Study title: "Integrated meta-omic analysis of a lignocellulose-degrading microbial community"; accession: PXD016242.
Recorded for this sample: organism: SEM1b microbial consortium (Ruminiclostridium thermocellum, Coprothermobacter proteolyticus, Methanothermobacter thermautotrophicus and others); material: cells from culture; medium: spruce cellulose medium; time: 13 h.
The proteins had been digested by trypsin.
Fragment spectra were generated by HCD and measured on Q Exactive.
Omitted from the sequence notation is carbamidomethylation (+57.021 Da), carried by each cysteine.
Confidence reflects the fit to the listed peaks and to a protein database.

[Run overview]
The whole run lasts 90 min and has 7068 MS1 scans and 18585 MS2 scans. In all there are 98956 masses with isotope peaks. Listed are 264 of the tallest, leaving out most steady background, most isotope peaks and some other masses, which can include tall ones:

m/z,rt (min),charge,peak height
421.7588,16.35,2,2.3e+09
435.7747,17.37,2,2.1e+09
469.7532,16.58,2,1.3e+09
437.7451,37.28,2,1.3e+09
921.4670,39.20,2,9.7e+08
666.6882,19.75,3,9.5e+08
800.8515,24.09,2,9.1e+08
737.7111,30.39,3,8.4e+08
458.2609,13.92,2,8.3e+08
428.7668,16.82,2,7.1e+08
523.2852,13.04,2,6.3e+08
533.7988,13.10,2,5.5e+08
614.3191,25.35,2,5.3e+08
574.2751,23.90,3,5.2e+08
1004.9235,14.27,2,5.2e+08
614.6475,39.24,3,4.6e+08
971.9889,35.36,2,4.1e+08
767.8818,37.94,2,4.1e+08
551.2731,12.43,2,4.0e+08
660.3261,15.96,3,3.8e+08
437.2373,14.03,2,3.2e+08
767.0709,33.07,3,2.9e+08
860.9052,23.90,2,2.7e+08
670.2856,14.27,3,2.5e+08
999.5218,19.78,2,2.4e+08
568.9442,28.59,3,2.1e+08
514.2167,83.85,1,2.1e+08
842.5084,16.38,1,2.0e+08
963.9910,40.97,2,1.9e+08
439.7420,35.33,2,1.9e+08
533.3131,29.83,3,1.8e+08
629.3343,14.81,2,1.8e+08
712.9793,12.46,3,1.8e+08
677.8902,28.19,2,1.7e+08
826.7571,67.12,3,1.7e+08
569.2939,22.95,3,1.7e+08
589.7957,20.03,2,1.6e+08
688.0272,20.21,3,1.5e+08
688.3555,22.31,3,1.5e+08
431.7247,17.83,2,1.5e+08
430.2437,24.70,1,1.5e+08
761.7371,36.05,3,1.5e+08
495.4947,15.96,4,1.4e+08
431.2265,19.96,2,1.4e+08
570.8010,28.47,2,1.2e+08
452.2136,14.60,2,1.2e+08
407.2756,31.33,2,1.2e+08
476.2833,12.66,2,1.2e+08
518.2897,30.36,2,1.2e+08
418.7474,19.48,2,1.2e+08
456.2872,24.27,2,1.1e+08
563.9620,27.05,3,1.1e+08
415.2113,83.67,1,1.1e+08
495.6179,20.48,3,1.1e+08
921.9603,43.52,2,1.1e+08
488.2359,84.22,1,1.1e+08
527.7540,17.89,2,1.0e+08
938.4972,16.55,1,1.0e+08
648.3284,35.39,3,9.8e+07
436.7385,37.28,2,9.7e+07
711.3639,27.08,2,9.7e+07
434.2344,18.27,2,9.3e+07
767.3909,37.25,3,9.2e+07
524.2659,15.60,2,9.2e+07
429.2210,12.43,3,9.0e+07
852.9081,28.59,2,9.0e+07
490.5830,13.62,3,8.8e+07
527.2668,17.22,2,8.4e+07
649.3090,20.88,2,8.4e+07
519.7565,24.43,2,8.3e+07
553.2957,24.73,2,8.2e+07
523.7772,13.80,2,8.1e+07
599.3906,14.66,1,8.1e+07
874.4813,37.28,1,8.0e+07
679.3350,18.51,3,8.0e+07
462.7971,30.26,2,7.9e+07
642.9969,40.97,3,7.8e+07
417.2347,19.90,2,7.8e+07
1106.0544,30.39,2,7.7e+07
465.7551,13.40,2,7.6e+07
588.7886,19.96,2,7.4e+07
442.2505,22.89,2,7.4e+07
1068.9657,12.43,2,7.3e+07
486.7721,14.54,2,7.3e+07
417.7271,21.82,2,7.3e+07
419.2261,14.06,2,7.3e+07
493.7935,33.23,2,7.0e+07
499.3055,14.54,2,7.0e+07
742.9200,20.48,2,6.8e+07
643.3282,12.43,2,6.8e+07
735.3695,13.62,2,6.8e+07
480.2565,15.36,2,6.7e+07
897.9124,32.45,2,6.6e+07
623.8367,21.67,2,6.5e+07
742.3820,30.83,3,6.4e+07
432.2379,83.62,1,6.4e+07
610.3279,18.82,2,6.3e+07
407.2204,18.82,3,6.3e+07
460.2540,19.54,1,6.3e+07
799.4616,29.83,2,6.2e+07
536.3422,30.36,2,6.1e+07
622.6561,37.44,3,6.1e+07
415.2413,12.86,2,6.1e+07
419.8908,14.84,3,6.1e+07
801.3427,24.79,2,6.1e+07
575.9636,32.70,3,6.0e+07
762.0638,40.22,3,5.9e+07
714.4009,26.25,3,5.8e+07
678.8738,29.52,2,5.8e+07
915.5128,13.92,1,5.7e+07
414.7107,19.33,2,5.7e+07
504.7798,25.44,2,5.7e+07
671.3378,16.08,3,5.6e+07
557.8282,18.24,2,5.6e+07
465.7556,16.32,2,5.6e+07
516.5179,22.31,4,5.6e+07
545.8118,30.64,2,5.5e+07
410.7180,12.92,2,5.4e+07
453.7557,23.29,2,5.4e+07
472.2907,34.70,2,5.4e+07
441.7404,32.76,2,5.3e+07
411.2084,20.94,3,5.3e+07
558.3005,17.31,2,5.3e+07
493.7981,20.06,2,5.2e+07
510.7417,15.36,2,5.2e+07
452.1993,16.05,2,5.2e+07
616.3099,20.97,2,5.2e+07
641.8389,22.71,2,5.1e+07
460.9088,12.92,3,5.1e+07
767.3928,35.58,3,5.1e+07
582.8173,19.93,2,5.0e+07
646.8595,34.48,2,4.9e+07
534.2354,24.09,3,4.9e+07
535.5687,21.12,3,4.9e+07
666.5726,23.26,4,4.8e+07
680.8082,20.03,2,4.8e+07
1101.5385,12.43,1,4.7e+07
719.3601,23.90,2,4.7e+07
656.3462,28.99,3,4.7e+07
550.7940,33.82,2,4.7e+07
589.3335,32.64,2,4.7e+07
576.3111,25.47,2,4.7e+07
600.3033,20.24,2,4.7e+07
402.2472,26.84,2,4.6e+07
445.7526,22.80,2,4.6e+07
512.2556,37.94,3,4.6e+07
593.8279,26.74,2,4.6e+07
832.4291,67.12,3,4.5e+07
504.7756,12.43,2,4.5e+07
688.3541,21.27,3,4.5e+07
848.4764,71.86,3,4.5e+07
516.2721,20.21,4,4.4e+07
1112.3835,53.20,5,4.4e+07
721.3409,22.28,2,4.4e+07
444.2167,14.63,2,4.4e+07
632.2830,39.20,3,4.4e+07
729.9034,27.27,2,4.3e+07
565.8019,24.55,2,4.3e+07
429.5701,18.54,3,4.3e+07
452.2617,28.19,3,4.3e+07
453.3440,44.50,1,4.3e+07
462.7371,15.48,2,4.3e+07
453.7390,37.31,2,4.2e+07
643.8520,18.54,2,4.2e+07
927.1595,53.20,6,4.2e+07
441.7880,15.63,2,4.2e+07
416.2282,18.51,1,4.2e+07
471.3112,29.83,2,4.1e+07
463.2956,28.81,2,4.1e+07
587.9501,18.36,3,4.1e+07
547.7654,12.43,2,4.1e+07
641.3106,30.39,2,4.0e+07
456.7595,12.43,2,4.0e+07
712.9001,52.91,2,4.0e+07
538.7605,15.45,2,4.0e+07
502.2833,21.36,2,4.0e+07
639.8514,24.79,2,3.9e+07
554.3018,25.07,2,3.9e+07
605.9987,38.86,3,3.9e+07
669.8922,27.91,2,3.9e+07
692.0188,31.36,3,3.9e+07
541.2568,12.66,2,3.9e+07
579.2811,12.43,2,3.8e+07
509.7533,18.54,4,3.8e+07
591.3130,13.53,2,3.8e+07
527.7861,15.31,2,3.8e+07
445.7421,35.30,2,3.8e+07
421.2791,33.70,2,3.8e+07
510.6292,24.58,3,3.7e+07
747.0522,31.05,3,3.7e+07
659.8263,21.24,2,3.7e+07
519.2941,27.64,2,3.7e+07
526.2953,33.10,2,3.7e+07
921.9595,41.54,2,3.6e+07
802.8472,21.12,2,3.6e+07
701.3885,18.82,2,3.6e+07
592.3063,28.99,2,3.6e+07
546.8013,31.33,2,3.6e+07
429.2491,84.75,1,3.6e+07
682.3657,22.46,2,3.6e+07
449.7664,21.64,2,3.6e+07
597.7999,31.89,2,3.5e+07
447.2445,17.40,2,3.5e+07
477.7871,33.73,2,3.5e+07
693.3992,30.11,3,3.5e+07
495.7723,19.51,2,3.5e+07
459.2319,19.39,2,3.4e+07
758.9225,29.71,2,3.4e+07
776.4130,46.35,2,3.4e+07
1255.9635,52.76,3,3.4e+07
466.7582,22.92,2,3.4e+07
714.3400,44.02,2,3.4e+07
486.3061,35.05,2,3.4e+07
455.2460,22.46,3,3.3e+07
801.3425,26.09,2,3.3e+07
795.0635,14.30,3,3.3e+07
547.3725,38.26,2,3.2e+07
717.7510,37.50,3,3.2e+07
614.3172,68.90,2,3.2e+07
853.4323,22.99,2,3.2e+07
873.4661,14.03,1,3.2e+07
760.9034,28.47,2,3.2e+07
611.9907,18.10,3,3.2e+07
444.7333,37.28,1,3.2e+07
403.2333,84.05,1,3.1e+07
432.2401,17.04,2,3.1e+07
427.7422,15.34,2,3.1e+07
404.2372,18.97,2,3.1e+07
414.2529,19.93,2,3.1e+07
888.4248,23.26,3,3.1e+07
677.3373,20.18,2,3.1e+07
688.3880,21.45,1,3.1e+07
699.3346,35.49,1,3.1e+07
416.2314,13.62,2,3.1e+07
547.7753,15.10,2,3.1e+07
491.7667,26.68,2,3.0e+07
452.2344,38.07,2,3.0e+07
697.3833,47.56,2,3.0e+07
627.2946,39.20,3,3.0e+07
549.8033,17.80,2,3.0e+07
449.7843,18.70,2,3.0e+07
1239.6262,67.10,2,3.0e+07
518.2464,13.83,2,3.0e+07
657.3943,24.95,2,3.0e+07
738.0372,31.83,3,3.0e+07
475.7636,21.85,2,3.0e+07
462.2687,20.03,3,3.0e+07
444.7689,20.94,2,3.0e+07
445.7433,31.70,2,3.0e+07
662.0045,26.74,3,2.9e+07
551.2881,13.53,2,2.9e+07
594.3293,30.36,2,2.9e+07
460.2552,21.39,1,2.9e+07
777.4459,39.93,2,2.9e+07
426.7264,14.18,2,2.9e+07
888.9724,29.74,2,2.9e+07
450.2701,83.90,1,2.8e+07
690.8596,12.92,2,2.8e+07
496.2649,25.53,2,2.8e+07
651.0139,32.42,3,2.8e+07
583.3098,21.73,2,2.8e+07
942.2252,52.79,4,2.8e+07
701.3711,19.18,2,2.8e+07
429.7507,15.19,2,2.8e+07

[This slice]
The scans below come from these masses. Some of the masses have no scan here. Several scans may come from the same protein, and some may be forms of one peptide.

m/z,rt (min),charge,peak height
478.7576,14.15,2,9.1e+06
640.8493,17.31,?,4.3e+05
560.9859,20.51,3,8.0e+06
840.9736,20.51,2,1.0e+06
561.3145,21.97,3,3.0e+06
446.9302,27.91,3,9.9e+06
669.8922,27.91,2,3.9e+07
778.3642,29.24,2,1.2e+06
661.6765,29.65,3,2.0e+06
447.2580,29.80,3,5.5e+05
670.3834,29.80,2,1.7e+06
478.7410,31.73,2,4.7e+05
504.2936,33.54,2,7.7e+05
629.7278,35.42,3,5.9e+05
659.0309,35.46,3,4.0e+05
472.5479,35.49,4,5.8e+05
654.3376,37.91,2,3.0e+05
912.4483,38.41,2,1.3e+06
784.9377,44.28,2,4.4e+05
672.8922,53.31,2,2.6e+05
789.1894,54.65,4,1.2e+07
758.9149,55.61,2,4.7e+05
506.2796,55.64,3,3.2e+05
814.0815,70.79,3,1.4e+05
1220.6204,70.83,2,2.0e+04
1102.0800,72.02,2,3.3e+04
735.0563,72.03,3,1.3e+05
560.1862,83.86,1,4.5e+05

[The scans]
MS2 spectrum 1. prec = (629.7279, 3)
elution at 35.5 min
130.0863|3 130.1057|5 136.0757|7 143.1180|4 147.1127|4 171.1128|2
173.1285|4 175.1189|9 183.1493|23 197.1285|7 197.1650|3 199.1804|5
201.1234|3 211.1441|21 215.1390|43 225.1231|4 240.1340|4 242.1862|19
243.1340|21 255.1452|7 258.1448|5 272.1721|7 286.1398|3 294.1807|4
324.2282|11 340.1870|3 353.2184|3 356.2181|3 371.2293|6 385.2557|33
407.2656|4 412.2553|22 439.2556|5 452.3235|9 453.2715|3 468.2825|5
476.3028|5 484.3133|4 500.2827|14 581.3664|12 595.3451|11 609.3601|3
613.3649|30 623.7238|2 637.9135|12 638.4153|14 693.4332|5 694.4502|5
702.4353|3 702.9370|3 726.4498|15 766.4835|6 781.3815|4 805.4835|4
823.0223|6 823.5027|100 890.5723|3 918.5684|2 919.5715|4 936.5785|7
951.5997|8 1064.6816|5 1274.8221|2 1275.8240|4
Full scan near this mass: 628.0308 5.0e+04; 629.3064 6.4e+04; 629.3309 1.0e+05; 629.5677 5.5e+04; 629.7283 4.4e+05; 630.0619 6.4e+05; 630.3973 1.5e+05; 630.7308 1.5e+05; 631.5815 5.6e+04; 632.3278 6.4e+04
Match: EIIKEPLLKPLIDLPR, probability 99%
Protein: Phosphate-specific transport system accessory protein PhoU (phoU, B5Y9L6, Coprothermobacter proteolyticus)
Labelled peaks: 175.12 y1; 183.15 int PL-CO; 211.14 int PL; 215.14 a2; 225.12 b2-H2O; 240.13 int KE-H2O; 242.19 int IK; 243.13 b2; 255.15 y2-NH3; 258.14 int KE; 272.17 y2; 324.23 int PLL; 340.19 int EPL; 353.22 int IKE-H2O; 356.22 b3; 371.23 int IKE; 385.26 y3; 439.26 int PLID; 452.32 int PLLK; 453.27 int EPLL; 468.28 int IKEP; 476.30 y8^2; 484.31 b4; 500.28 y4; 581.37 b10^2; 595.35 b5-H2O; 623.72 prec-H2O^3; 637.91 b11^2; 638.42 b11^2+i; 693.43 y12-H2O^2; 694.45 b12^2; 702.44 y12^2; 702.94 y12^2+i; 726.45 y6; 766.48 y13^2; 805.48 b7-H2O; 823.02 y14^2; 918.57 b8-H2O; 936.58 b8; 951.60 y8; 1064.68 b9

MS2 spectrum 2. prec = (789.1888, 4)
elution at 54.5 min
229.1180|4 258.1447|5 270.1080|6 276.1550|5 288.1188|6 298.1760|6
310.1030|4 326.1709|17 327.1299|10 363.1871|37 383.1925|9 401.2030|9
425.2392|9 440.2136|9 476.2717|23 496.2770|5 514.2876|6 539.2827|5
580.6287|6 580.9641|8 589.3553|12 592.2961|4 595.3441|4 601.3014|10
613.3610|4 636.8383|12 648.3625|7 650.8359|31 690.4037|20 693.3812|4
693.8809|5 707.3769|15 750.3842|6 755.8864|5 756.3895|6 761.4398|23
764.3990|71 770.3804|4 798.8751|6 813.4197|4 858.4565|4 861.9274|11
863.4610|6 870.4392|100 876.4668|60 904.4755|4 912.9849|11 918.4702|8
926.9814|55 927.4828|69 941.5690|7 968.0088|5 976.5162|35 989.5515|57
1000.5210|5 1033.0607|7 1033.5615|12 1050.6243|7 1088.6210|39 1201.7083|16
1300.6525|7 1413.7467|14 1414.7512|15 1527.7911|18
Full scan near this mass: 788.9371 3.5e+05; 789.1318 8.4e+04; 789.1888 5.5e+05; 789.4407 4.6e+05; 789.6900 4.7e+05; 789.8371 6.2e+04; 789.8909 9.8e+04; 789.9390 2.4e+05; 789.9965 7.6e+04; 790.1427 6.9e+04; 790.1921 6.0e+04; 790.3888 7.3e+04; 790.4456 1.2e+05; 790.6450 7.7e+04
Match: no reliable match

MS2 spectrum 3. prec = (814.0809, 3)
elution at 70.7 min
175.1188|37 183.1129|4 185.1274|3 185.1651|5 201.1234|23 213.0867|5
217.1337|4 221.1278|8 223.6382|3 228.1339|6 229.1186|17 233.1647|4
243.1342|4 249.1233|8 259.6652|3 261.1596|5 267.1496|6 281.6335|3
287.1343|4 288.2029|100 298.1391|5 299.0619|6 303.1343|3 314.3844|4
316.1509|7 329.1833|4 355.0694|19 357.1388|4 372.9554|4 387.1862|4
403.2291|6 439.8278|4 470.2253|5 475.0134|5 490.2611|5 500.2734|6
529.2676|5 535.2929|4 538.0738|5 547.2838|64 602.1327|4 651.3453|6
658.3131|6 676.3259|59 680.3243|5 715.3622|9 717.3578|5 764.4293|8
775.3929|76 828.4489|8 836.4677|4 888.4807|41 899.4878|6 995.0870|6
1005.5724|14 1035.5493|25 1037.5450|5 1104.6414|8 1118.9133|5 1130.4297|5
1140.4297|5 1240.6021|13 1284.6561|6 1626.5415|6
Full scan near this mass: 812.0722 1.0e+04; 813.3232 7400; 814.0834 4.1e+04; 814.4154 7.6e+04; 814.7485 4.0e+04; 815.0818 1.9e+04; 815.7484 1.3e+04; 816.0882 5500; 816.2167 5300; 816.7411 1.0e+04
Match: ISDLATNIAEETFFLVEGSDIR, probability 99%
Protein: Phosphate-specific transport system accessory protein PhoU (phoU, B5Y9L6, Coprothermobacter proteolyticus)
Labelled peaks: 175.12 y1; 183.11 b2-H2O; 185.13 int LA; 201.12 b2; 221.13 int TF-CO; 228.13 int NI; 229.12 int DL; 233.16 int FL-CO; 249.12 int TF; 261.16 int FL; 287.13 int ATN; 288.20 y2; 298.14 b3-H2O; 316.15 b3; 329.18 int TNI; 387.19 int SDLA; 403.23 y3; 490.26 y4; 500.27 b5; 529.27 y5-H2O; 547.28 y5; 658.31 y6-H2O; 676.33 y6; 715.36 b7; 775.39 y7; 828.45 b8; 888.48 y8; 899.49 b9; 1035.55 y9; 1240.60 b12-H2O

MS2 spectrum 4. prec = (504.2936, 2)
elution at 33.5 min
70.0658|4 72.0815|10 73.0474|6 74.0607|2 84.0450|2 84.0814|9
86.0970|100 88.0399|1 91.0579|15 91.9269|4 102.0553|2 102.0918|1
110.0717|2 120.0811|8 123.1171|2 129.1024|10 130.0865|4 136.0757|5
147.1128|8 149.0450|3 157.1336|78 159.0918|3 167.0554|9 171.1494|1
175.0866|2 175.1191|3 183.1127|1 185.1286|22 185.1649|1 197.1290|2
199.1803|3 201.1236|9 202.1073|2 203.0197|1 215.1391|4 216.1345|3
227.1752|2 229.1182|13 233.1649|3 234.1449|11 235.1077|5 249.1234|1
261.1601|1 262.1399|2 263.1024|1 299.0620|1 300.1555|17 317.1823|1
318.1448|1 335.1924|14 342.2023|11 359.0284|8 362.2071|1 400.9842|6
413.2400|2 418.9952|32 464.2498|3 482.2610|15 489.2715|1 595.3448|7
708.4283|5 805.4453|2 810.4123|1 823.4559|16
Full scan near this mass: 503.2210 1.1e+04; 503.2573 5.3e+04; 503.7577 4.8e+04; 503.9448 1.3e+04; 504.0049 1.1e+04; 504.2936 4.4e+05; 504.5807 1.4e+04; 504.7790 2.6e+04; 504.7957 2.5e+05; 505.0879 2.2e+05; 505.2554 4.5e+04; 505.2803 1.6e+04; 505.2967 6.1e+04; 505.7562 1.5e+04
Match: ALDLIFTSK, probability 99%
Protein: Phosphate-specific transport system accessory protein PhoU (phoU, B5Y9L6, Coprothermobacter proteolyticus)
Labelled peaks: 74.06 imm T; 84.08 imm K-NH3; 86.10 imm L/I; 88.04 imm D; 120.08 imm F; 129.10 y1-H2O; 130.09 y1-NH3; 147.11 y1; 157.13 a2; 185.13 b2; 199.18 int LI-CO; 201.12 int LD-CO; 216.13 y2-H2O; 227.18 int LI; 229.12 int LD; 233.16 int IF-CO; 234.14 y2; 249.12 int FT; 261.16 int IF; 300.16 b3; 317.18 y3-H2O; 335.19 y3; 342.20 int LDL; 362.21 int IFT; 413.24 b4; 464.25 y4-H2O; 482.26 y4; 489.27 int DLIF; 595.34 y5; 708.43 y6; 805.45 y7-H2O; 823.46 y7

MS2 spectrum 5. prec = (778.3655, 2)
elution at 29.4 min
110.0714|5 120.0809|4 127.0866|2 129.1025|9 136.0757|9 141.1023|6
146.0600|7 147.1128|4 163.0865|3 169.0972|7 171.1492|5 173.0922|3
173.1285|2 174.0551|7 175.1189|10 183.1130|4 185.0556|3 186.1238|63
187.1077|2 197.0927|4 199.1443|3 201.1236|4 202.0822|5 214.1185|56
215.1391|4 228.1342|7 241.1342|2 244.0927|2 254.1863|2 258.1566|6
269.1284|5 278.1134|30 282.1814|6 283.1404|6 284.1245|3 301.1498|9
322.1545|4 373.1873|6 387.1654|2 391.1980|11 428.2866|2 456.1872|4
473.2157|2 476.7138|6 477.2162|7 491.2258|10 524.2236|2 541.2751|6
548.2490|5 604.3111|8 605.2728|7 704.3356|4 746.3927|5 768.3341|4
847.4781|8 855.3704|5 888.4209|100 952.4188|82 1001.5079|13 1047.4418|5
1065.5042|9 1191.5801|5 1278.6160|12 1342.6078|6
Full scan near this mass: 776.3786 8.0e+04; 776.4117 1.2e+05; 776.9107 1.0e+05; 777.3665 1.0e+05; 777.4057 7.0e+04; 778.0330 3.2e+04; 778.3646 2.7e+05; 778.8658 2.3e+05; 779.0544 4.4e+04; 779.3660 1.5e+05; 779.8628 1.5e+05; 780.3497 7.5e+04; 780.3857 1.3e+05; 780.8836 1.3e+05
Match: unassigned

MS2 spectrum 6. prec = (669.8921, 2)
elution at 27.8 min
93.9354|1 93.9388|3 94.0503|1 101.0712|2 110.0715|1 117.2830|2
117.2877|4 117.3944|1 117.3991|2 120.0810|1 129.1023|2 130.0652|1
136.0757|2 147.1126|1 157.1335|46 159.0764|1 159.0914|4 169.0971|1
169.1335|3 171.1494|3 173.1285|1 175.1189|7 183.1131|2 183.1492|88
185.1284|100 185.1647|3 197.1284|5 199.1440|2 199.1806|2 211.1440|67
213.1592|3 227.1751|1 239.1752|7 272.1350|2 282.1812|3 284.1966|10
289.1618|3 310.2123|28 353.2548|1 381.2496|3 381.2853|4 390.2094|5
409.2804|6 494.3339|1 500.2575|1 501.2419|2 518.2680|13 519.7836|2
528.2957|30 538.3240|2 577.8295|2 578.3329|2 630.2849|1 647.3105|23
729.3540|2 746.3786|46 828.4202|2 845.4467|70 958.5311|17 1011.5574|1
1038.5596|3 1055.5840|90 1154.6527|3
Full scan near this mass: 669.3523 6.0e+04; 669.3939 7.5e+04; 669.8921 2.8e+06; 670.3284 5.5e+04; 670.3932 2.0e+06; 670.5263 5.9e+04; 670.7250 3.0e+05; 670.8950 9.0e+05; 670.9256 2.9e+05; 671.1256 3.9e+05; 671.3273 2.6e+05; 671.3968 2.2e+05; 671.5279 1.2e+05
Match: ALVPIVVEQTNR, probability 99%
Protein: ATP-dependent Clp protease proteolytic subunit (clpP, A0A1H2VA08, Tepidimicrobium xylanilyticum)
Labelled peaks: 101.07 imm Q; 157.13 a2; 169.13 int VP-CO; 171.15 int VV-CO; 175.12 y1; 183.15 int PI-CO; 185.13 b2; 185.16 int LV-CO; 197.13 int VP; 199.14 int VV; 211.14 int PI; 213.16 int LV; 272.14 y2-NH3; 284.20 b3; 289.16 y2; 310.21 int LVP; 353.25 a4; 381.25 b4; 390.21 y3; 409.28 int VPIV; 494.33 b5; 500.26 y4-H2O; 501.24 y4-NH3; 518.27 y4; 519.78 y9-NH3^2; 528.30 y9^2; 538.32 int PIVVE; 577.83 y10^2; 578.33 y10^2+i; 630.28 y5-NH3; 647.31 y5; 729.35 y6-NH3; 746.38 y6; 828.42 y7-NH3; 845.45 y7; 958.53 y8; 1038.56 y9-NH3; 1055.58 y9; 1154.65 y10

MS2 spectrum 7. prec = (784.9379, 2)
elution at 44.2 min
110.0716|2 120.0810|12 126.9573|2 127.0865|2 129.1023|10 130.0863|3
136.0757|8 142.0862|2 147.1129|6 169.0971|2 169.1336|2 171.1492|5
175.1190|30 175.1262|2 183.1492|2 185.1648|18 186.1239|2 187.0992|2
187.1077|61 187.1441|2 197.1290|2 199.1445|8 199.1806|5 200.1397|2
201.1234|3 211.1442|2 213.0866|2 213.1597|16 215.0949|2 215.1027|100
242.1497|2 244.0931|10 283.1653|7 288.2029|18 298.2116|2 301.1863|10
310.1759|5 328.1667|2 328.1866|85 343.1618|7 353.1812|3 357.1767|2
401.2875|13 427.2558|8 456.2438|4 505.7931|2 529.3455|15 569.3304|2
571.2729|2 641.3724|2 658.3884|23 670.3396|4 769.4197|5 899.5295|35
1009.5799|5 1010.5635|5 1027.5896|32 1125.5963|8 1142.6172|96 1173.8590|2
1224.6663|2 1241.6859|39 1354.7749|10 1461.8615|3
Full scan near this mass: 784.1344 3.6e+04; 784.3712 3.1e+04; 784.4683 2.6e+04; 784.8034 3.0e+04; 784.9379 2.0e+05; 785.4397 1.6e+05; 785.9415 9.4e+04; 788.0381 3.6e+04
Match: DVLVDQLQEQIIR, probability 99%
Protein: Phosphate-specific transport system accessory protein PhoU (phoU, B5Y9L6, Coprothermobacter proteolyticus)
Labelled peaks: 175.12 y1; 185.16 int VL-CO; 187.11 a2; 213.16 int VL; 215.10 b2; 242.15 int QL; 244.09 int DQ; 288.20 y2; 310.18 b3-H2O; 328.19 b3; 343.16 int VDQ; 357.18 int DQL; 401.29 y3; 427.26 b4; 456.24 int LVDQ; 529.35 y4; 658.39 y5; 670.34 b6; 769.42 y6-NH3; 899.53 y7; 1009.58 y8-H2O; 1010.56 y8-NH3; 1027.59 y8; 1125.60 y9-NH3; 1142.62 y9; 1224.67 y10-NH3; 1241.69 y10; 1354.77 y11

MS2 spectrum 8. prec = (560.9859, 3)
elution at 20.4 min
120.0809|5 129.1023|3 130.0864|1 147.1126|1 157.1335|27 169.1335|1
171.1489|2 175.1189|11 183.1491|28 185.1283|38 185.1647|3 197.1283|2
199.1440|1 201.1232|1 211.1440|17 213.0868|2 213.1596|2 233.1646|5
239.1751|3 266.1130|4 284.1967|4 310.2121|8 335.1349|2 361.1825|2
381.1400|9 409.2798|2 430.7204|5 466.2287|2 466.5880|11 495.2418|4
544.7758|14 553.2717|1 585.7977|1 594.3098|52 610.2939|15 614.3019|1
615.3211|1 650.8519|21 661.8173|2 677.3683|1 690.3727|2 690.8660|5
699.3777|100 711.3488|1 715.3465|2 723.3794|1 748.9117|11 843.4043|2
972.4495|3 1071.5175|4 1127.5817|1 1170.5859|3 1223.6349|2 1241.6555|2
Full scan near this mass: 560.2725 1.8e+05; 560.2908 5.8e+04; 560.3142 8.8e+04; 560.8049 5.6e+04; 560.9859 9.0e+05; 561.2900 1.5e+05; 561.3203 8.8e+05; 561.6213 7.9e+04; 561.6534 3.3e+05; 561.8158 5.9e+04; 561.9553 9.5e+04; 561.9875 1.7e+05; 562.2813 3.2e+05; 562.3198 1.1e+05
Against scan 6, this peptide measures about 342.17 Da heavier. Shared peaks include scan 6's b2, b3 and y1. Moved by the same mass, divided by the ion's charge: scan 6's y9^2 to 699.38 (y12^2 here), y10^2 to 748.91 (y13^2 here).
Match: ALVPIVVEQTNRGER, probability 99%
Protein: ATP-dependent Clp protease proteolytic subunit (clpP, A0A1H2VA08, Tepidimicrobium xylanilyticum)
Labelled peaks: 157.13 a2; 169.13 int VP-CO; 171.15 int VV-CO; 175.12 y1; 183.15 int PI-CO; 185.13 b2; 185.16 int LV-CO; 197.13 int VP; 199.14 int VV; 211.14 int PI; 213.16 int LV; 284.20 b3; 310.21 int LVP; 361.18 y3; 409.28 int VPIV; 430.72 y7^2; 466.59 y12^3; 495.24 y8^2; 544.78 y9^2; 585.80 y10-NH3^2; 594.31 y10^2; 614.30 y5-NH3; 650.85 y11^2; 690.37 y12-H2O^2; 690.87 y12-NH3^2; 699.38 y12^2; 715.35 y6-NH3; 748.91 y13^2; 843.40 y7-NH3; 972.45 y8-NH3; 1071.52 y9-NH3; 1170.59 y10-NH3

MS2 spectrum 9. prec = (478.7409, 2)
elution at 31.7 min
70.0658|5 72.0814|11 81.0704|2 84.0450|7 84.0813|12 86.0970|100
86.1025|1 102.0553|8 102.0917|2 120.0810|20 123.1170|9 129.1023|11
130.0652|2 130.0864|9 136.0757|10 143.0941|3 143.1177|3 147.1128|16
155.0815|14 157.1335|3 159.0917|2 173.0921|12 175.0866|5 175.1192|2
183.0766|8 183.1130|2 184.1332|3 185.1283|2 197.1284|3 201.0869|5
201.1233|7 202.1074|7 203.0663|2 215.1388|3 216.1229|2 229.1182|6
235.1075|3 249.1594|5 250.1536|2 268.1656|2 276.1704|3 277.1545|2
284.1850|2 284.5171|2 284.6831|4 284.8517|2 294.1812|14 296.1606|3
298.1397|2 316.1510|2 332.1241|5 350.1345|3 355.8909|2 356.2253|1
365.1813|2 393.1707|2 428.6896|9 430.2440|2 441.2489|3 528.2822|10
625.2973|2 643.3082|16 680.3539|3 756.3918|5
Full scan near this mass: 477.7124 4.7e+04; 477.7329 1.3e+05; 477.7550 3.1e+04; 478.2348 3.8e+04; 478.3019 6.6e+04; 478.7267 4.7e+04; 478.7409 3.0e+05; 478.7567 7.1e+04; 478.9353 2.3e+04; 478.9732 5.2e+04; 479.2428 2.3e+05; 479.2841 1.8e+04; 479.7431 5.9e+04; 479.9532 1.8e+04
Match: EALDSFFK, probability 98%
Protein: Phosphate-specific transport system accessory protein PhoU (phoU, B5Y9L6, Coprothermobacter proteolyticus)
Labelled peaks: 84.05 imm E-H2O; 84.08 imm K-NH3; 86.10 imm L/I; 102.06 a1; 120.08 imm F; 129.10 y1-H2O; 130.09 y1-NH3; 147.11 y1; 157.13 int AL-CO; 173.09 a2; 183.08 b2-H2O; 185.13 int AL; 201.09 b2; 201.12 int LD-CO; 203.07 int DS; 229.12 int LD; 235.11 int SF; 276.17 y2-H2O; 277.15 y2-NH3; 294.18 y2; 296.16 b3-H2O; 298.14 int LDS-H2O; 316.15 int LDS; 332.12 int DSF-H2O; 350.13 int DSF; 441.25 y3; 528.28 y4; 625.30 y5-H2O; 643.31 y5; 756.39 y6

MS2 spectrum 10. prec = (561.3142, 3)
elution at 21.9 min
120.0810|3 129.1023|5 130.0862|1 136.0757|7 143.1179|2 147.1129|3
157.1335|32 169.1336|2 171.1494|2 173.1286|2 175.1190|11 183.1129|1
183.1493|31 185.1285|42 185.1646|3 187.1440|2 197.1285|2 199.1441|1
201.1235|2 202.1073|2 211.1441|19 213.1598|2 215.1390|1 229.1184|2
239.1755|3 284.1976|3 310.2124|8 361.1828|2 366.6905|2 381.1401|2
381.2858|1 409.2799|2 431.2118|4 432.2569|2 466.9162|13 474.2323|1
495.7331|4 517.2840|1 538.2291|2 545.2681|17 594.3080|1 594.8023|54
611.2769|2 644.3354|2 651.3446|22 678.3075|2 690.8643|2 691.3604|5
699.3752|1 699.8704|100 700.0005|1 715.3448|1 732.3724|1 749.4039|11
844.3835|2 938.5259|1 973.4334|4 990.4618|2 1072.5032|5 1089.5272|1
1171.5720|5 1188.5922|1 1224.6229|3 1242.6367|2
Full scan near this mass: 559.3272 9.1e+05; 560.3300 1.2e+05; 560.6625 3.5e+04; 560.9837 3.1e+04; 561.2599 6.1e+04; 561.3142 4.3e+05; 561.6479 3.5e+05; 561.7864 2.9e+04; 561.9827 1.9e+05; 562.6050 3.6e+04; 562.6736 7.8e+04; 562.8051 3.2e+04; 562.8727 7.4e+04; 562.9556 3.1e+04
Relative to scan 8, this peptide measures about 0.98 Da heavier. The peaks in common include scan 8's b2, b3, y1 and y3. Shifted by that mass, divided by the ion's charge: scan 8's y7^2 to 431.21, y8^2 to 495.73, y9^2 to 545.27, y10^2 to 594.80, y11^2 to 651.34.
Match: ALVPIVVEQ[Deamidated]TNRGER, probability 98%
Protein: ATP-dependent Clp protease proteolytic subunit (clpP, A0A1H2VA08, Tepidimicrobium xylanilyticum)
Labelled peaks: 157.13 a2; 169.13 int VP-CO; 171.15 int VV-CO; 175.12 y1; 183.15 int PI-CO; 185.13 b2; 185.16 int LV-CO; 197.13 int VP; 199.14 int VV; 201.12 int VE-CO; 211.14 int PI; 213.16 int LV; 229.12 int VE; 284.20 b3; 310.21 int LVP; 361.18 y3; 366.69 y6^2; 409.28 int VPIV; 431.21 y7^2; 466.92 y12^3; 495.73 y8^2; 517.28 y4; 545.27 y9^2; 594.80 y10^2; 651.34 y11^2; 690.86 y12-H2O^2; 691.36 y12-NH3^2; 699.87 y12^2; 715.34 y6-NH3; 732.37 y6; 749.40 y13^2; 844.38 y7-NH3; 973.43 y8-NH3; 990.46 y8; 1072.50 y9-NH3; 1089.53 y9; 1171.57 y10-NH3; 1188.59 y10

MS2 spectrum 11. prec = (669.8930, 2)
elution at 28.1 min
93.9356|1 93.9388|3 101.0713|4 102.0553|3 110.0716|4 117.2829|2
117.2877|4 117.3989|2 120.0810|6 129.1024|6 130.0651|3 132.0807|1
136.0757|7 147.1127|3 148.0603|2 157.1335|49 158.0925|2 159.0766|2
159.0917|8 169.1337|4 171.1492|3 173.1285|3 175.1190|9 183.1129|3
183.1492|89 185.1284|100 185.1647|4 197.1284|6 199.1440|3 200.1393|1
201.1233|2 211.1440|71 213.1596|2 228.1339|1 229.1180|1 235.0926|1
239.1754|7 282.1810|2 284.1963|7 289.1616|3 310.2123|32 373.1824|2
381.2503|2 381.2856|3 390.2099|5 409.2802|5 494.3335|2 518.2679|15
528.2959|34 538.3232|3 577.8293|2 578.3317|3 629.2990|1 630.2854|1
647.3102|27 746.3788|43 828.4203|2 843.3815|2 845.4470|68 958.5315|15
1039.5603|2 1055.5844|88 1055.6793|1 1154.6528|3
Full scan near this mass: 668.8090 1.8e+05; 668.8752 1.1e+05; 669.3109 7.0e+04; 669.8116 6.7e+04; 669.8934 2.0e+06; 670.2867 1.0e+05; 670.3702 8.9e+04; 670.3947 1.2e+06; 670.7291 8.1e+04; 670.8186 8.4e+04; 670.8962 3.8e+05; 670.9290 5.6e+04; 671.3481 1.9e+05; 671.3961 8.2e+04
Same precursor as scan 6 and at about the same time. The peaks in common include that scan's y5, y6, y7, y8, y9, y9^2, y10 and y10^2.
Match: ALVPIVVEQTNR, probability 99%
Protein: ATP-dependent Clp protease proteolytic subunit (clpP, A0A1H2VA08, Tepidimicrobium xylanilyticum)
Labelled peaks: 101.07 imm Q; 102.06 imm E; 157.13 a2; 158.09 y1-NH3; 169.13 int VP-CO; 171.15 int VV-CO; 175.12 y1; 183.15 int PI-CO; 185.13 b2; 185.16 int LV-CO; 197.13 int VP; 199.14 int VV; 201.12 int VE-CO; 211.14 int PI; 213.16 int LV; 229.12 int VE; 284.20 b3; 289.16 y2; 310.21 int LVP; 373.18 y3-NH3; 381.25 b4; 390.21 y3; 409.28 int VPIV; 494.33 b5; 518.27 y4; 528.30 y9^2; 538.32 int PIVVE; 577.83 y10^2; 578.33 y10^2+i; 629.30 y5-H2O; 630.29 y5-NH3; 647.31 y5; 746.38 y6; 828.42 y7-NH3; 845.45 y7; 958.53 y8; 1055.58 y9; 1154.65 y10

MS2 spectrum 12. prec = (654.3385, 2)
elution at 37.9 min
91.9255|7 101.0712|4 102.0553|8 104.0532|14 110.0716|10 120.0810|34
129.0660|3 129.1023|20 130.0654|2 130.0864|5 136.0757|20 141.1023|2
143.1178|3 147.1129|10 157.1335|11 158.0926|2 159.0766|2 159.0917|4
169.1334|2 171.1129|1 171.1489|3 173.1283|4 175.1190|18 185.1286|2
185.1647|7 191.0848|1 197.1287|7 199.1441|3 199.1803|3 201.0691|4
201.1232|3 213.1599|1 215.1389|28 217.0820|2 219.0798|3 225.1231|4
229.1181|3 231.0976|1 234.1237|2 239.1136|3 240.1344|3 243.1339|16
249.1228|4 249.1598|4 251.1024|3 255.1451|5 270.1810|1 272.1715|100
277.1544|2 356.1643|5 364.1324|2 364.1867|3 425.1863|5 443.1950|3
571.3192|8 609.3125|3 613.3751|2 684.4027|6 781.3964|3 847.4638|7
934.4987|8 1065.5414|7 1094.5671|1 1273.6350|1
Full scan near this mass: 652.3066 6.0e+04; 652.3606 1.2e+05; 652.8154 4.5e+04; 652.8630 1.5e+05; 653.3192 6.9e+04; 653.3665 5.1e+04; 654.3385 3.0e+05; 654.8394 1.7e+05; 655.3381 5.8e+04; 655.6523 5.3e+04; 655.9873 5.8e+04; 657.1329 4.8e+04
Match: ELMSYILADPR, probability 99%
Protein: Phosphate-specific transport system accessory protein PhoU (phoU, B5Y9L6, Coprothermobacter proteolyticus)
Labelled peaks: 102.06 a1; 104.05 imm M; 136.08 imm Y; 157.13 int LA-CO; 158.09 y1-NH3; 175.12 y1; 185.13 int LA; 191.08 int MS-CO; 201.07 int MS-H2O; 215.14 a2; 219.08 int MS; 225.12 b2-H2O; 243.13 b2; 251.10 int SY; 255.15 y2-NH3; 272.17 y2; 277.15 y5-H2O^2; 356.16 b3-H2O; 364.19 int SYI; 443.20 b4-H2O; 571.32 y5; 684.40 y6; 847.46 y7; 934.50 y8; 1065.54 y9

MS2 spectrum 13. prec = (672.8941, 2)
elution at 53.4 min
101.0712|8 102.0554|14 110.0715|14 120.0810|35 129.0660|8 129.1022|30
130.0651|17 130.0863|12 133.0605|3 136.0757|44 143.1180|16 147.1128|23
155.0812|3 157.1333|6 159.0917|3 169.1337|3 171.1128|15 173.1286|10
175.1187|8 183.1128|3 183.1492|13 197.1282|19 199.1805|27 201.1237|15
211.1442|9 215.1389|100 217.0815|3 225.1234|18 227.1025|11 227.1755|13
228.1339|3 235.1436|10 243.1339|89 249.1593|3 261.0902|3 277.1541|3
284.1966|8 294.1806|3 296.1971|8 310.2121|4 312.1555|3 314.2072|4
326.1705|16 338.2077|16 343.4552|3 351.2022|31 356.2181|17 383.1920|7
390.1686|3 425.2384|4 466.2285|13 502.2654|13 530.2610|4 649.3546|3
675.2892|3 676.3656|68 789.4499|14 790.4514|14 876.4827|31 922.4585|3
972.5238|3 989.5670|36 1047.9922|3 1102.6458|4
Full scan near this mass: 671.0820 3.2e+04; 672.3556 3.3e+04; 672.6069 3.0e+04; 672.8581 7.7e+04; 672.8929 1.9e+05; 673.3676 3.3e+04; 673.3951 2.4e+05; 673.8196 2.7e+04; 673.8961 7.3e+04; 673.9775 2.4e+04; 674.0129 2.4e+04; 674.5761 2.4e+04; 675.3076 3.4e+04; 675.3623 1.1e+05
Match: ELILSLPIDGFK, probability 99%
Protein: ABC-2 family transporter protein (Cthe_0818, A3DDM4, Acetivibrio thermocellus)
Labelled peaks: 102.06 a1; 120.08 imm F; 129.10 y1-H2O; 130.09 y1-NH3; 147.11 y1; 173.13 int LS-CO; 183.11 int LS-H2O; 183.15 int LP-CO; 199.18 int LI-CO; 201.12 int LS; 211.14 int LP; 215.14 a2; 225.12 b2-H2O; 227.18 int LI; 243.13 b2; 277.15 y2-NH3; 294.18 y2; 296.20 int ILS-H2O; 314.21 int ILS; 326.17 int PID; 338.21 b3-H2O; 351.20 y3; 356.22 b3; 383.19 int PIDG; 466.23 y4; 530.26 int PIDGF; 676.37 y6; 789.45 y7; 876.48 y8; 989.57 y9; 1102.65 y10

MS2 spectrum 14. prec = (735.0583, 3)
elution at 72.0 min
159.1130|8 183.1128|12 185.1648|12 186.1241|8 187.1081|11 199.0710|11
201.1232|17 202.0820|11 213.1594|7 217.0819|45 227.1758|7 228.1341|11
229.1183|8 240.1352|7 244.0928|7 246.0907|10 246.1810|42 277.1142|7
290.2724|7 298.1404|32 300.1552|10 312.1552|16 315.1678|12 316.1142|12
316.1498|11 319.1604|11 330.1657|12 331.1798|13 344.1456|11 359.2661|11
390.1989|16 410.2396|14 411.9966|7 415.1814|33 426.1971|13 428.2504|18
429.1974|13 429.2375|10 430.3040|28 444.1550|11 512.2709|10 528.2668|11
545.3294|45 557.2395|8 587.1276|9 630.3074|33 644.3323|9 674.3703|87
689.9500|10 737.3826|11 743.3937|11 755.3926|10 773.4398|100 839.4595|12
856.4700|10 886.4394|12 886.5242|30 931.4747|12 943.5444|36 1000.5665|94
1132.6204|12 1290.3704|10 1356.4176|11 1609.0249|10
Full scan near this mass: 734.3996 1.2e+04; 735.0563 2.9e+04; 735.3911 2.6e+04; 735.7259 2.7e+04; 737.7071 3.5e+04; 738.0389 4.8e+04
Match: VSEINSLLSEMGGLVEDAIVK, probability 99%
Protein: Phosphate-specific transport system accessory protein PhoU (phoU, B5Y9L6, Coprothermobacter proteolyticus)
Labelled peaks: 159.11 a2; 183.11 int SL-H2O; 185.16 int LV-CO; 187.11 b2; 199.07 int SE-H2O; 201.12 int SL; 202.08 int NS; 213.16 int LV; 217.08 int SE; 227.18 int LL; 228.13 int IN; 229.12 int VE; 246.09 int MGG; 246.18 y2; 298.14 b3-H2O; 300.16 int DAI; 312.16 int SEI-H2O; 315.17 int INS; 316.11 int EDA; 316.15 b3; 330.17 int SEI; 344.15 int VED; 359.27 y3; 415.18 int VEDA; 428.25 int INSL; 429.20 int EDAI; 429.24 b4; 430.30 y4; 545.33 y5; 630.31 b6; 674.37 y6; 743.39 b7; 773.44 y7; 856.47 b8; 886.52 y8; 943.54 y9; 1000.57 y10

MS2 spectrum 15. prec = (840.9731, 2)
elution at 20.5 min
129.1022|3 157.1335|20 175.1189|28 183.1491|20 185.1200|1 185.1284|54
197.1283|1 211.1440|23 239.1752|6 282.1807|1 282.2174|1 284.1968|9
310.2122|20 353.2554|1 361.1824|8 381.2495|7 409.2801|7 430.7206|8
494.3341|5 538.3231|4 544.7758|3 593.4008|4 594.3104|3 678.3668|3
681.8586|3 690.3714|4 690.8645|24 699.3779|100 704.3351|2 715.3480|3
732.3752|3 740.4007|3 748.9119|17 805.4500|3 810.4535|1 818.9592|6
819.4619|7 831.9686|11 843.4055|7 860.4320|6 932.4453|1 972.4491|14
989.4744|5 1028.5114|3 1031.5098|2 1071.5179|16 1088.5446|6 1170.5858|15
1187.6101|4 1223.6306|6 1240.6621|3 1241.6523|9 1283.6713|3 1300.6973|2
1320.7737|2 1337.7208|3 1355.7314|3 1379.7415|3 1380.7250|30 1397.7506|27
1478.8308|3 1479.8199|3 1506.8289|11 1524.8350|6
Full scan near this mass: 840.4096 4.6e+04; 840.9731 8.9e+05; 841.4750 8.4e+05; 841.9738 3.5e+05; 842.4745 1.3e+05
The same neutral mass as scan 8, in a different charge state and at about the same time. Recurring here: that scan's b3, y1, y3, y7^2, y9^2, y10^2, y12^2 and y13^2.
Match: ALVPIVVEQTNRGER, probability 99%
Protein: ATP-dependent Clp protease proteolytic subunit (clpP, A0A1H2VA08, Tepidimicrobium xylanilyticum)
Labelled peaks: 157.13 a2; 175.12 y1; 183.15 int PI-CO; 185.13 b2; 197.13 int VP; 211.14 int PI; 284.20 b3; 310.21 int LVP; 353.26 a4; 361.18 y3; 381.25 b4; 409.28 int VPIV; 430.72 y7^2; 494.33 b5; 538.32 int PIVVE; 544.78 y9^2; 593.40 b6; 594.31 y10^2; 690.37 y12-H2O^2; 690.86 y12-NH3^2; 699.38 y12^2; 715.35 y6-NH3; 732.38 y6; 740.40 y13-NH3^2; 748.91 y13^2; 805.45 y14^2; 831.97 prec-H2O^2; 843.41 y7-NH3; 860.43 y7; 972.45 y8-NH3; 989.47 y8; 1071.52 y9-NH3; 1088.54 y9; 1170.59 y10-NH3; 1187.61 y10; 1283.67 y11-NH3; 1300.70 y11; 1320.77 b12; 1379.74 y12-H2O; 1380.73 y12-NH3; 1397.75 y12; 1478.83 a14; 1506.83 b14

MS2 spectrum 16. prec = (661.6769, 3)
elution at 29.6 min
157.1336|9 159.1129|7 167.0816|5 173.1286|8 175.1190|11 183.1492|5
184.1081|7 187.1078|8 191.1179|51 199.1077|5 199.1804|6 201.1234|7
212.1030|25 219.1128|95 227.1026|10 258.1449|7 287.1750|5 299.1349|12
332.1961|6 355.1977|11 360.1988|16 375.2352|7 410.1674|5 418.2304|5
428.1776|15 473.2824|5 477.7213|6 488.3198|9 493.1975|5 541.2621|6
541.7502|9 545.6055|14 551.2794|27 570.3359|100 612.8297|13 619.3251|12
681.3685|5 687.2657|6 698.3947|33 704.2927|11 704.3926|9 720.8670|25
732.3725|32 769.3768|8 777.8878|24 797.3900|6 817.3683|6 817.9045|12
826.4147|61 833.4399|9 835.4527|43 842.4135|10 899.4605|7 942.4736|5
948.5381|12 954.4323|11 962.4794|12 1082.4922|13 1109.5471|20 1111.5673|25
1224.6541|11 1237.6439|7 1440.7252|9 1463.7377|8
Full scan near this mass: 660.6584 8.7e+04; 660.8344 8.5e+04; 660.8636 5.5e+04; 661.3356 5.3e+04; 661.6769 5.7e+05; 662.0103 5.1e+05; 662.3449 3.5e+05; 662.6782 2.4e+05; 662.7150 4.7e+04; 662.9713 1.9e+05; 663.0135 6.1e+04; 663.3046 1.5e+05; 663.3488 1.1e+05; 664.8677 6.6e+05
Match: VSIGYPEKFEESEILSR, probability 99%
Protein: ATPase associated with various cellular activities AAA_3 (Cthe_1054, A3DEA7, Acetivibrio thermocellus)
Labelled peaks: 159.11 a2; 175.12 y1; 187.11 b2; 375.24 y3; 488.32 y4; 619.33 y10^2; 704.39 y6; 732.37 y12^2; 833.44 y7; 842.41 y14^2; 942.47 y16^2; 962.48 y8; 1109.55 y9; 1237.64 y10; 1463.74 y12

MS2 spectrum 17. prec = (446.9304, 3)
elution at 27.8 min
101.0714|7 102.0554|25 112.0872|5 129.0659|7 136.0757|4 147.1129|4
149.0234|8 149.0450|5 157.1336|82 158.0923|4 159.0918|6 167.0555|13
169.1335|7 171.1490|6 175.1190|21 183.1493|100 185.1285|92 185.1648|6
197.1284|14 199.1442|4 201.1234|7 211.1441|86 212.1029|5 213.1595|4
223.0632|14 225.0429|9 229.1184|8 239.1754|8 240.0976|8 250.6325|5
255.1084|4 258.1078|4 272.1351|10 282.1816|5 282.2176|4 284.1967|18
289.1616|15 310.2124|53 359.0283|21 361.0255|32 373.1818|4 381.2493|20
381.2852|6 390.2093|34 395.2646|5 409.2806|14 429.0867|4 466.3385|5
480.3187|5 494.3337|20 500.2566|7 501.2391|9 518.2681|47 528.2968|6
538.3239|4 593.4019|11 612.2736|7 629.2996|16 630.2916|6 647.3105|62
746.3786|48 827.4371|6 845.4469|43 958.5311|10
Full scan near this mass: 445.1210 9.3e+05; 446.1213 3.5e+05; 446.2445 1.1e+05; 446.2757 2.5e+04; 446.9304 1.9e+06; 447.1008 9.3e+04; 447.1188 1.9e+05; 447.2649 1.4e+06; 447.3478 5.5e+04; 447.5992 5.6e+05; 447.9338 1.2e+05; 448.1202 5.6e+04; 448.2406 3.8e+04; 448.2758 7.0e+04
The same neutral mass as scan 6, at another charge and at about the same time. The peaks in common include that scan's y2, y3, y4, y5, y6, y7, y8 and y9^2.
Match: ALVPIVVEQTNR, probability 99%
Protein: ATP-dependent Clp protease proteolytic subunit (clpP, A0A1H2VA08, Tepidimicrobium xylanilyticum)
Labelled peaks: 101.07 imm Q; 102.06 imm E; 112.09 imm R-NH3; 157.13 a2; 158.09 y1-NH3; 169.13 int VP-CO; 171.15 int VV-CO; 175.12 y1; 183.15 int PI-CO; 185.13 b2; 185.16 int LV-CO; 197.13 int VP; 199.14 int VV; 201.12 int VE-CO; 211.14 int PI; 213.16 int LV; 229.12 int VE; 240.10 int EQ-H2O; 250.63 y4-H2O^2; 258.11 int EQ; 272.14 y2-NH3; 284.20 b3; 289.16 y2; 310.21 int LVP; 373.18 y3-NH3; 381.25 b4; 390.21 y3; 409.28 int VPIV; 466.34 a5; 494.33 b5; 500.26 y4-H2O; 501.24 y4-NH3; 518.27 y4; 528.30 y9^2; 538.32 int PIVVE; 593.40 b6; 629.30 y5-H2O; 647.31 y5; 746.38 y6; 827.44 y7-H2O; 845.45 y7; 958.53 y8

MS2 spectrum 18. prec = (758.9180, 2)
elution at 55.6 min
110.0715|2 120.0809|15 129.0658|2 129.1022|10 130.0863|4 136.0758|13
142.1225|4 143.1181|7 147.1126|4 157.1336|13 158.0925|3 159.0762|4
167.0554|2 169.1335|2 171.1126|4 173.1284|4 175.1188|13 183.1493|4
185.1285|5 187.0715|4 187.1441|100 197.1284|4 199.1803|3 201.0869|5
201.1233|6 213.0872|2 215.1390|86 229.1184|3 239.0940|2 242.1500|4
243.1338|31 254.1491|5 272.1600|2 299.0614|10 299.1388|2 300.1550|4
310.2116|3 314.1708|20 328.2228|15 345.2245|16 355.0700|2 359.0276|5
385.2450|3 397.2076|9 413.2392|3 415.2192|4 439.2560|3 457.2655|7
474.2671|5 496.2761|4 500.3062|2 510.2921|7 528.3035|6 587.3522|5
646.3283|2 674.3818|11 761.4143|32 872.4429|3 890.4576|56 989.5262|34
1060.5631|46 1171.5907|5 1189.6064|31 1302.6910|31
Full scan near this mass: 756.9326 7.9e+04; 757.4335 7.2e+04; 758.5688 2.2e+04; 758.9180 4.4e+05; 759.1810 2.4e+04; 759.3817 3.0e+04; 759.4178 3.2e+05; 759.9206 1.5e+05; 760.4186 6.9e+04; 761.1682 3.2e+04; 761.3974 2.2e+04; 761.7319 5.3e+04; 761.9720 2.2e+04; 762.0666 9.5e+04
Match: TILEAVESSLEGLR, probability 99%
Protein: UGSC-like domain-containing protein (HA285_05430, A0A7J4MW94, Methanothermobacter thermautotrophicus)
Labelled peaks: 143.12 int AV-CO; 158.09 y1-NH3; 159.08 int EG-CO; 171.11 int AV; 173.13 int SL-CO; 175.12 y1; 187.07 int EG; 187.14 a2; 197.13 b2-H2O; 201.09 int EA; 201.12 int SL; 215.14 b2; 229.12 int VE; 243.13 int LE; 300.16 int EAV; 310.21 b3-H2O; 314.17 int LEA; 328.22 b3; 345.22 y3; 413.24 int LEAV; 439.26 b4-H2O; 457.27 b4; 474.27 y4; 500.31 a5; 510.29 b5-H2O; 528.30 b5; 587.35 y5; 674.38 y6; 761.41 y7; 872.44 y8-H2O; 890.46 y8; 989.53 y9; 1060.56 y10; 1171.59 y11-H2O; 1189.61 y11; 1302.69 y12

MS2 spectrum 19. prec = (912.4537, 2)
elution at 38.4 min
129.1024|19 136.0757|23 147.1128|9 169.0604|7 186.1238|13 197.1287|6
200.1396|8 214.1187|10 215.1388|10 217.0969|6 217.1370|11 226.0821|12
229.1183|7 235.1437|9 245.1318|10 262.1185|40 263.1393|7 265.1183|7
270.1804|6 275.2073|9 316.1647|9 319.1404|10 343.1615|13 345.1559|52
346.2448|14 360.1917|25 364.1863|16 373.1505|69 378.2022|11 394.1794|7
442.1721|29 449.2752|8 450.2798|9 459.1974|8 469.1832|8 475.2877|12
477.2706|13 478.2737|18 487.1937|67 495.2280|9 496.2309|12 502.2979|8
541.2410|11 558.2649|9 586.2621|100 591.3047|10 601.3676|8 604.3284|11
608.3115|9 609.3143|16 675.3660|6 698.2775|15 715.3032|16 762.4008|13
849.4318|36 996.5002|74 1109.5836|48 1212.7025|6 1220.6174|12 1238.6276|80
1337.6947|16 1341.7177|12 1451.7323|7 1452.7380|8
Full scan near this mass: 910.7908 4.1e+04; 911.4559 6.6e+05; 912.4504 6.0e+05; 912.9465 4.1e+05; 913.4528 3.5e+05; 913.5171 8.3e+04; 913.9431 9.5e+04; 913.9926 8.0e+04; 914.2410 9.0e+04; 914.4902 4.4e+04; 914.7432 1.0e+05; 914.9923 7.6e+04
Match: no confident match

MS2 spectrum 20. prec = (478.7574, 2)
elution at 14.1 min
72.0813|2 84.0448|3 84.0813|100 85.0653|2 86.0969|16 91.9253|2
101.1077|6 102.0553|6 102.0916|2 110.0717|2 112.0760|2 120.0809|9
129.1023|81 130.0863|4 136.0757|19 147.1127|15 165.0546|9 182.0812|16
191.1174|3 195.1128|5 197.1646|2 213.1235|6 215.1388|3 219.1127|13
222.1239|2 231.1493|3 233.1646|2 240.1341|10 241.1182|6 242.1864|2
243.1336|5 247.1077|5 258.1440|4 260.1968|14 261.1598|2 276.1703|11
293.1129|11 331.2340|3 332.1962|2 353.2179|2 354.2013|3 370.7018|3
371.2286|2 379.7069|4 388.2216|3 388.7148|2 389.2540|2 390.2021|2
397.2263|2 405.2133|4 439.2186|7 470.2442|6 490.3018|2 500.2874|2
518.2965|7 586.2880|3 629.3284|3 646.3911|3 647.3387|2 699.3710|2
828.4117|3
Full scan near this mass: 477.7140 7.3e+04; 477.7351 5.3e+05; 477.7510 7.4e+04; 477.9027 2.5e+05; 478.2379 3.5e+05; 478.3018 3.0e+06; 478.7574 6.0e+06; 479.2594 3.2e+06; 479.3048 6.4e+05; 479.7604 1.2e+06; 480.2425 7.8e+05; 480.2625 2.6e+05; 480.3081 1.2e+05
Match: KELFKEY, probability 99%
Protein: Rubrerythrin (SAMN05660923_01092, A0A1H2VEL8, Tepidimicrobium xylanilyticum)
Labelled peaks: 84.04 imm E-H2O; 84.08 imm K-NH3; 86.10 imm L/I; 101.11 a1; 102.06 imm E; 120.08 imm F; 136.08 imm Y; 182.08 y1; 240.13 b2-H2O; 241.12 b2-NH3; 258.14 b2; 293.11 y2-H2O; 353.22 b3-H2O; 354.20 b3-NH3; 371.23 b3; 379.71 b6-NH3^2; 388.22 b6^2; 389.25 int LFK; 390.20 int ELF; 405.21 int FKE; 439.22 y3; 470.24 prec-NH3^2; 490.30 a4; 500.29 b4-H2O; 518.30 b4; 586.29 y4; 646.39 b5; 699.37 y5; 828.41 y6

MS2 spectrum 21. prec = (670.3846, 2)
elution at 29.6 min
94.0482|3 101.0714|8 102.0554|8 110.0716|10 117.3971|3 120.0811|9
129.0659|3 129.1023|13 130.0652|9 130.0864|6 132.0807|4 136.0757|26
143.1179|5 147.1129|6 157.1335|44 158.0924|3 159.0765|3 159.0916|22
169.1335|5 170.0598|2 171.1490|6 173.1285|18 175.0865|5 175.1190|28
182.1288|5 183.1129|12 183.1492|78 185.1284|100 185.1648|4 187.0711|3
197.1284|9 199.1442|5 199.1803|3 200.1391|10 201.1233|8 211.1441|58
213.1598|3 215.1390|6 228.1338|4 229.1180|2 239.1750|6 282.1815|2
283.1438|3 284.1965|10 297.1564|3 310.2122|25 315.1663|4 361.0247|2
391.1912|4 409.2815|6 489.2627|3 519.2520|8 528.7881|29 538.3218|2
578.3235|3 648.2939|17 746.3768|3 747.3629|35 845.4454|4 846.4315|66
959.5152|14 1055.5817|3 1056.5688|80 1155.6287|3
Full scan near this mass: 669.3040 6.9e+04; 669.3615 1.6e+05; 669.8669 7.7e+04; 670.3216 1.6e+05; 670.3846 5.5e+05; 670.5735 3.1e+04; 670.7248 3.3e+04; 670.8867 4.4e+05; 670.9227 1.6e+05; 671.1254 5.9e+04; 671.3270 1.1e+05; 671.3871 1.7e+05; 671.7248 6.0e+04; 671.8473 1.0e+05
Compared with scan 11, this peptide measures about 0.98 Da heavier. Recurring here: that scan's b2, b3 and y1. Shifted by that mass: that scan's y3 to 391.19, y4 to 519.25, y5 to 648.29, y6 to 747.36, y7 to 846.43.
Match: ALVPIVVEQTN[Deamidated]R, probability 95%
Protein: ATP-dependent Clp protease proteolytic subunit (clpP, A0A1H2VA08, Tepidimicrobium xylanilyticum)
Labelled peaks: 101.07 imm Q; 102.06 imm E; 157.13 a2; 158.09 y1-NH3; 169.13 int VP-CO; 171.15 int VV-CO; 175.12 y1; 183.15 int PI-CO; 185.13 b2; 185.16 int LV-CO; 197.13 int VP; 199.14 int VV; 201.12 int VE-CO; 211.14 int PI; 213.16 int LV; 229.12 int VE; 284.20 b3; 310.21 int LVP; 391.19 y3; 409.28 int VPIV; 519.25 y4; 528.79 y9^2; 538.32 int PIVVE; 578.32 y10^2; 648.29 y5; 747.36 y6; 846.43 y7; 959.52 y8; 1056.57 y9; 1155.63 y10

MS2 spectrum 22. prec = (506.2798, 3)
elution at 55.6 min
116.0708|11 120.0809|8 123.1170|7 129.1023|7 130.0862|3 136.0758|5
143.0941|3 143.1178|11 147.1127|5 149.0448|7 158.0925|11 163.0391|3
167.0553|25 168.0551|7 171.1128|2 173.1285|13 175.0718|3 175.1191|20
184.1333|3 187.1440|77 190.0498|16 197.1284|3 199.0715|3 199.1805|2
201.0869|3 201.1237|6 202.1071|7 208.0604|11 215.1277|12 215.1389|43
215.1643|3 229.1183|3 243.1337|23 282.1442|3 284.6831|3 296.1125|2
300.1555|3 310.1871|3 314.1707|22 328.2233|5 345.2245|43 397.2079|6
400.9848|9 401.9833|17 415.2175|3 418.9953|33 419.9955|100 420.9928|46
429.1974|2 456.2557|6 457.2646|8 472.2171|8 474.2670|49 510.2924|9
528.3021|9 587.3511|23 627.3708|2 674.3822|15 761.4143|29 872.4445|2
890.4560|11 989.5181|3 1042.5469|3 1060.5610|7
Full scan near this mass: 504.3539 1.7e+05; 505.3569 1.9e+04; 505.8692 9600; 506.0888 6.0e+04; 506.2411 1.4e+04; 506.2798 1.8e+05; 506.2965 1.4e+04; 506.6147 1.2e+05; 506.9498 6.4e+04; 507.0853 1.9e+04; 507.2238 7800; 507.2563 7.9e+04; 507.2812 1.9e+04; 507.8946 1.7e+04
Same neutral mass as scan 18, at another charge and at about the same time. Shared peaks include that scan's y3, y4, y5, y6, y7, y8, y9 and y10.
Match: TILEAVESSLEGLR, probability 99%
Protein: UGSC-like domain-containing protein (HA285_05430, A0A7J4MW94, Methanothermobacter thermautotrophicus)
Labelled peaks: 143.12 int AV-CO; 158.09 y1-NH3; 171.11 int AV; 173.13 int SL-CO; 175.07 int SS; 175.12 y1; 187.14 a2; 197.13 b2-H2O; 201.09 int EA; 201.12 int SL; 215.14 b2; 229.12 int VE; 243.13 int LE; 282.14 int EAV-H2O; 300.16 int EAV; 314.17 int LEA; 328.22 b3; 345.22 y3; 397.21 y11^3; 429.20 int EAVE; 456.26 y4-H2O; 457.26 b4; 474.27 y4; 510.29 b5-H2O; 528.30 b5; 587.35 y5; 627.37 b6; 674.38 y6; 761.41 y7; 872.44 y8-H2O; 890.46 y8; 989.52 y9; 1042.55 y10-H2O; 1060.56 y10

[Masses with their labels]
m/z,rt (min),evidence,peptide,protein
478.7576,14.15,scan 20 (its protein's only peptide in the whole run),KELFKEY,Rubrerythrin (A0A1H2VEL8) (rests on one peptide)
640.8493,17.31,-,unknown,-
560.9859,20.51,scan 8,ALVPIVVEQTNRGER,clpP
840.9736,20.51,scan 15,ALVPIVVEQTNRGER,clpP
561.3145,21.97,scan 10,ALVPIVVEQ[Deamidated]TNRGER,clpP
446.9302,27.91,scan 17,ALVPIVVEQTNR,clpP
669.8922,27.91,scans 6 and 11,ALVPIVVEQTNR,clpP
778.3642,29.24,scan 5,unknown,-
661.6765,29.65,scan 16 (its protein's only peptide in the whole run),VSIGYPEKFEESEILSR,ATPase associated with various cellular activities AAA_3 (A3DEA7) (rests on one peptide)
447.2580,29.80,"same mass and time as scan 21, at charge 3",ALVPIVVEQTN[Deamidated]R,clpP
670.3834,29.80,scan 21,ALVPIVVEQTN[Deamidated]R,clpP
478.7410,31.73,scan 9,EALDSFFK,phoU
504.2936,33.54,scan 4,ALDLIFTSK,phoU
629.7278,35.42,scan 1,EIIKEPLLKPLIDLPR,phoU
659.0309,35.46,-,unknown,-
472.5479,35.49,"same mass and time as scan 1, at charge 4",EIIKEPLLKPLIDLPR,phoU
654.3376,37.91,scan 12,ELMSYILADPR,phoU
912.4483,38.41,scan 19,unknown,-
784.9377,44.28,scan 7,DVLVDQLQEQIIR,phoU
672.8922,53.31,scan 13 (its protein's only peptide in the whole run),ELILSLPIDGFK,ABC-2 family transporter protein (A3DDM4) (rests on one peptide)
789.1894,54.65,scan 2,unknown,-
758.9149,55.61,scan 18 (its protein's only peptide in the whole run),TILEAVESSLEGLR,UGSC-like domain-containing protein (A0A7J4MW94) (rests on one peptide)
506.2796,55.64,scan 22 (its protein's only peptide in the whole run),TILEAVESSLEGLR,UGSC-like domain-containing protein (A0A7J4MW94) (rests on one peptide)
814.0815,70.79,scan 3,ISDLATNIAEETFFLVEGSDIR,phoU
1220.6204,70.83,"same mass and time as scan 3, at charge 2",ISDLATNIAEETFFLVEGSDIR,phoU
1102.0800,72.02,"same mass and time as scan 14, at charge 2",VSEINSLLSEMGGLVEDAIVK,phoU
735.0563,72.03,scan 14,VSEINSLLSEMGGLVEDAIVK,phoU
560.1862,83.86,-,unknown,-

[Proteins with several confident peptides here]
- Scans 1, 3, 4, 7, 9, 12 and 14: 7 peptides of Phosphate-specific transport system accessory protein PhoU (phoU, B5Y9L6, Coprothermobacter proteolyticus). These scans cover residues 6-26, 104-119, 130-137, 150-173, 178-186 and 191-212 of its 222 residues.
- Scans 6, 8, 10, 11, 15, 17 and 21: 2 peptides of ATP-dependent Clp protease proteolytic subunit (clpP, A0A1H2VA08, Tepidimicrobium xylanilyticum). These scans cover residues 2-16 of its 195 residues.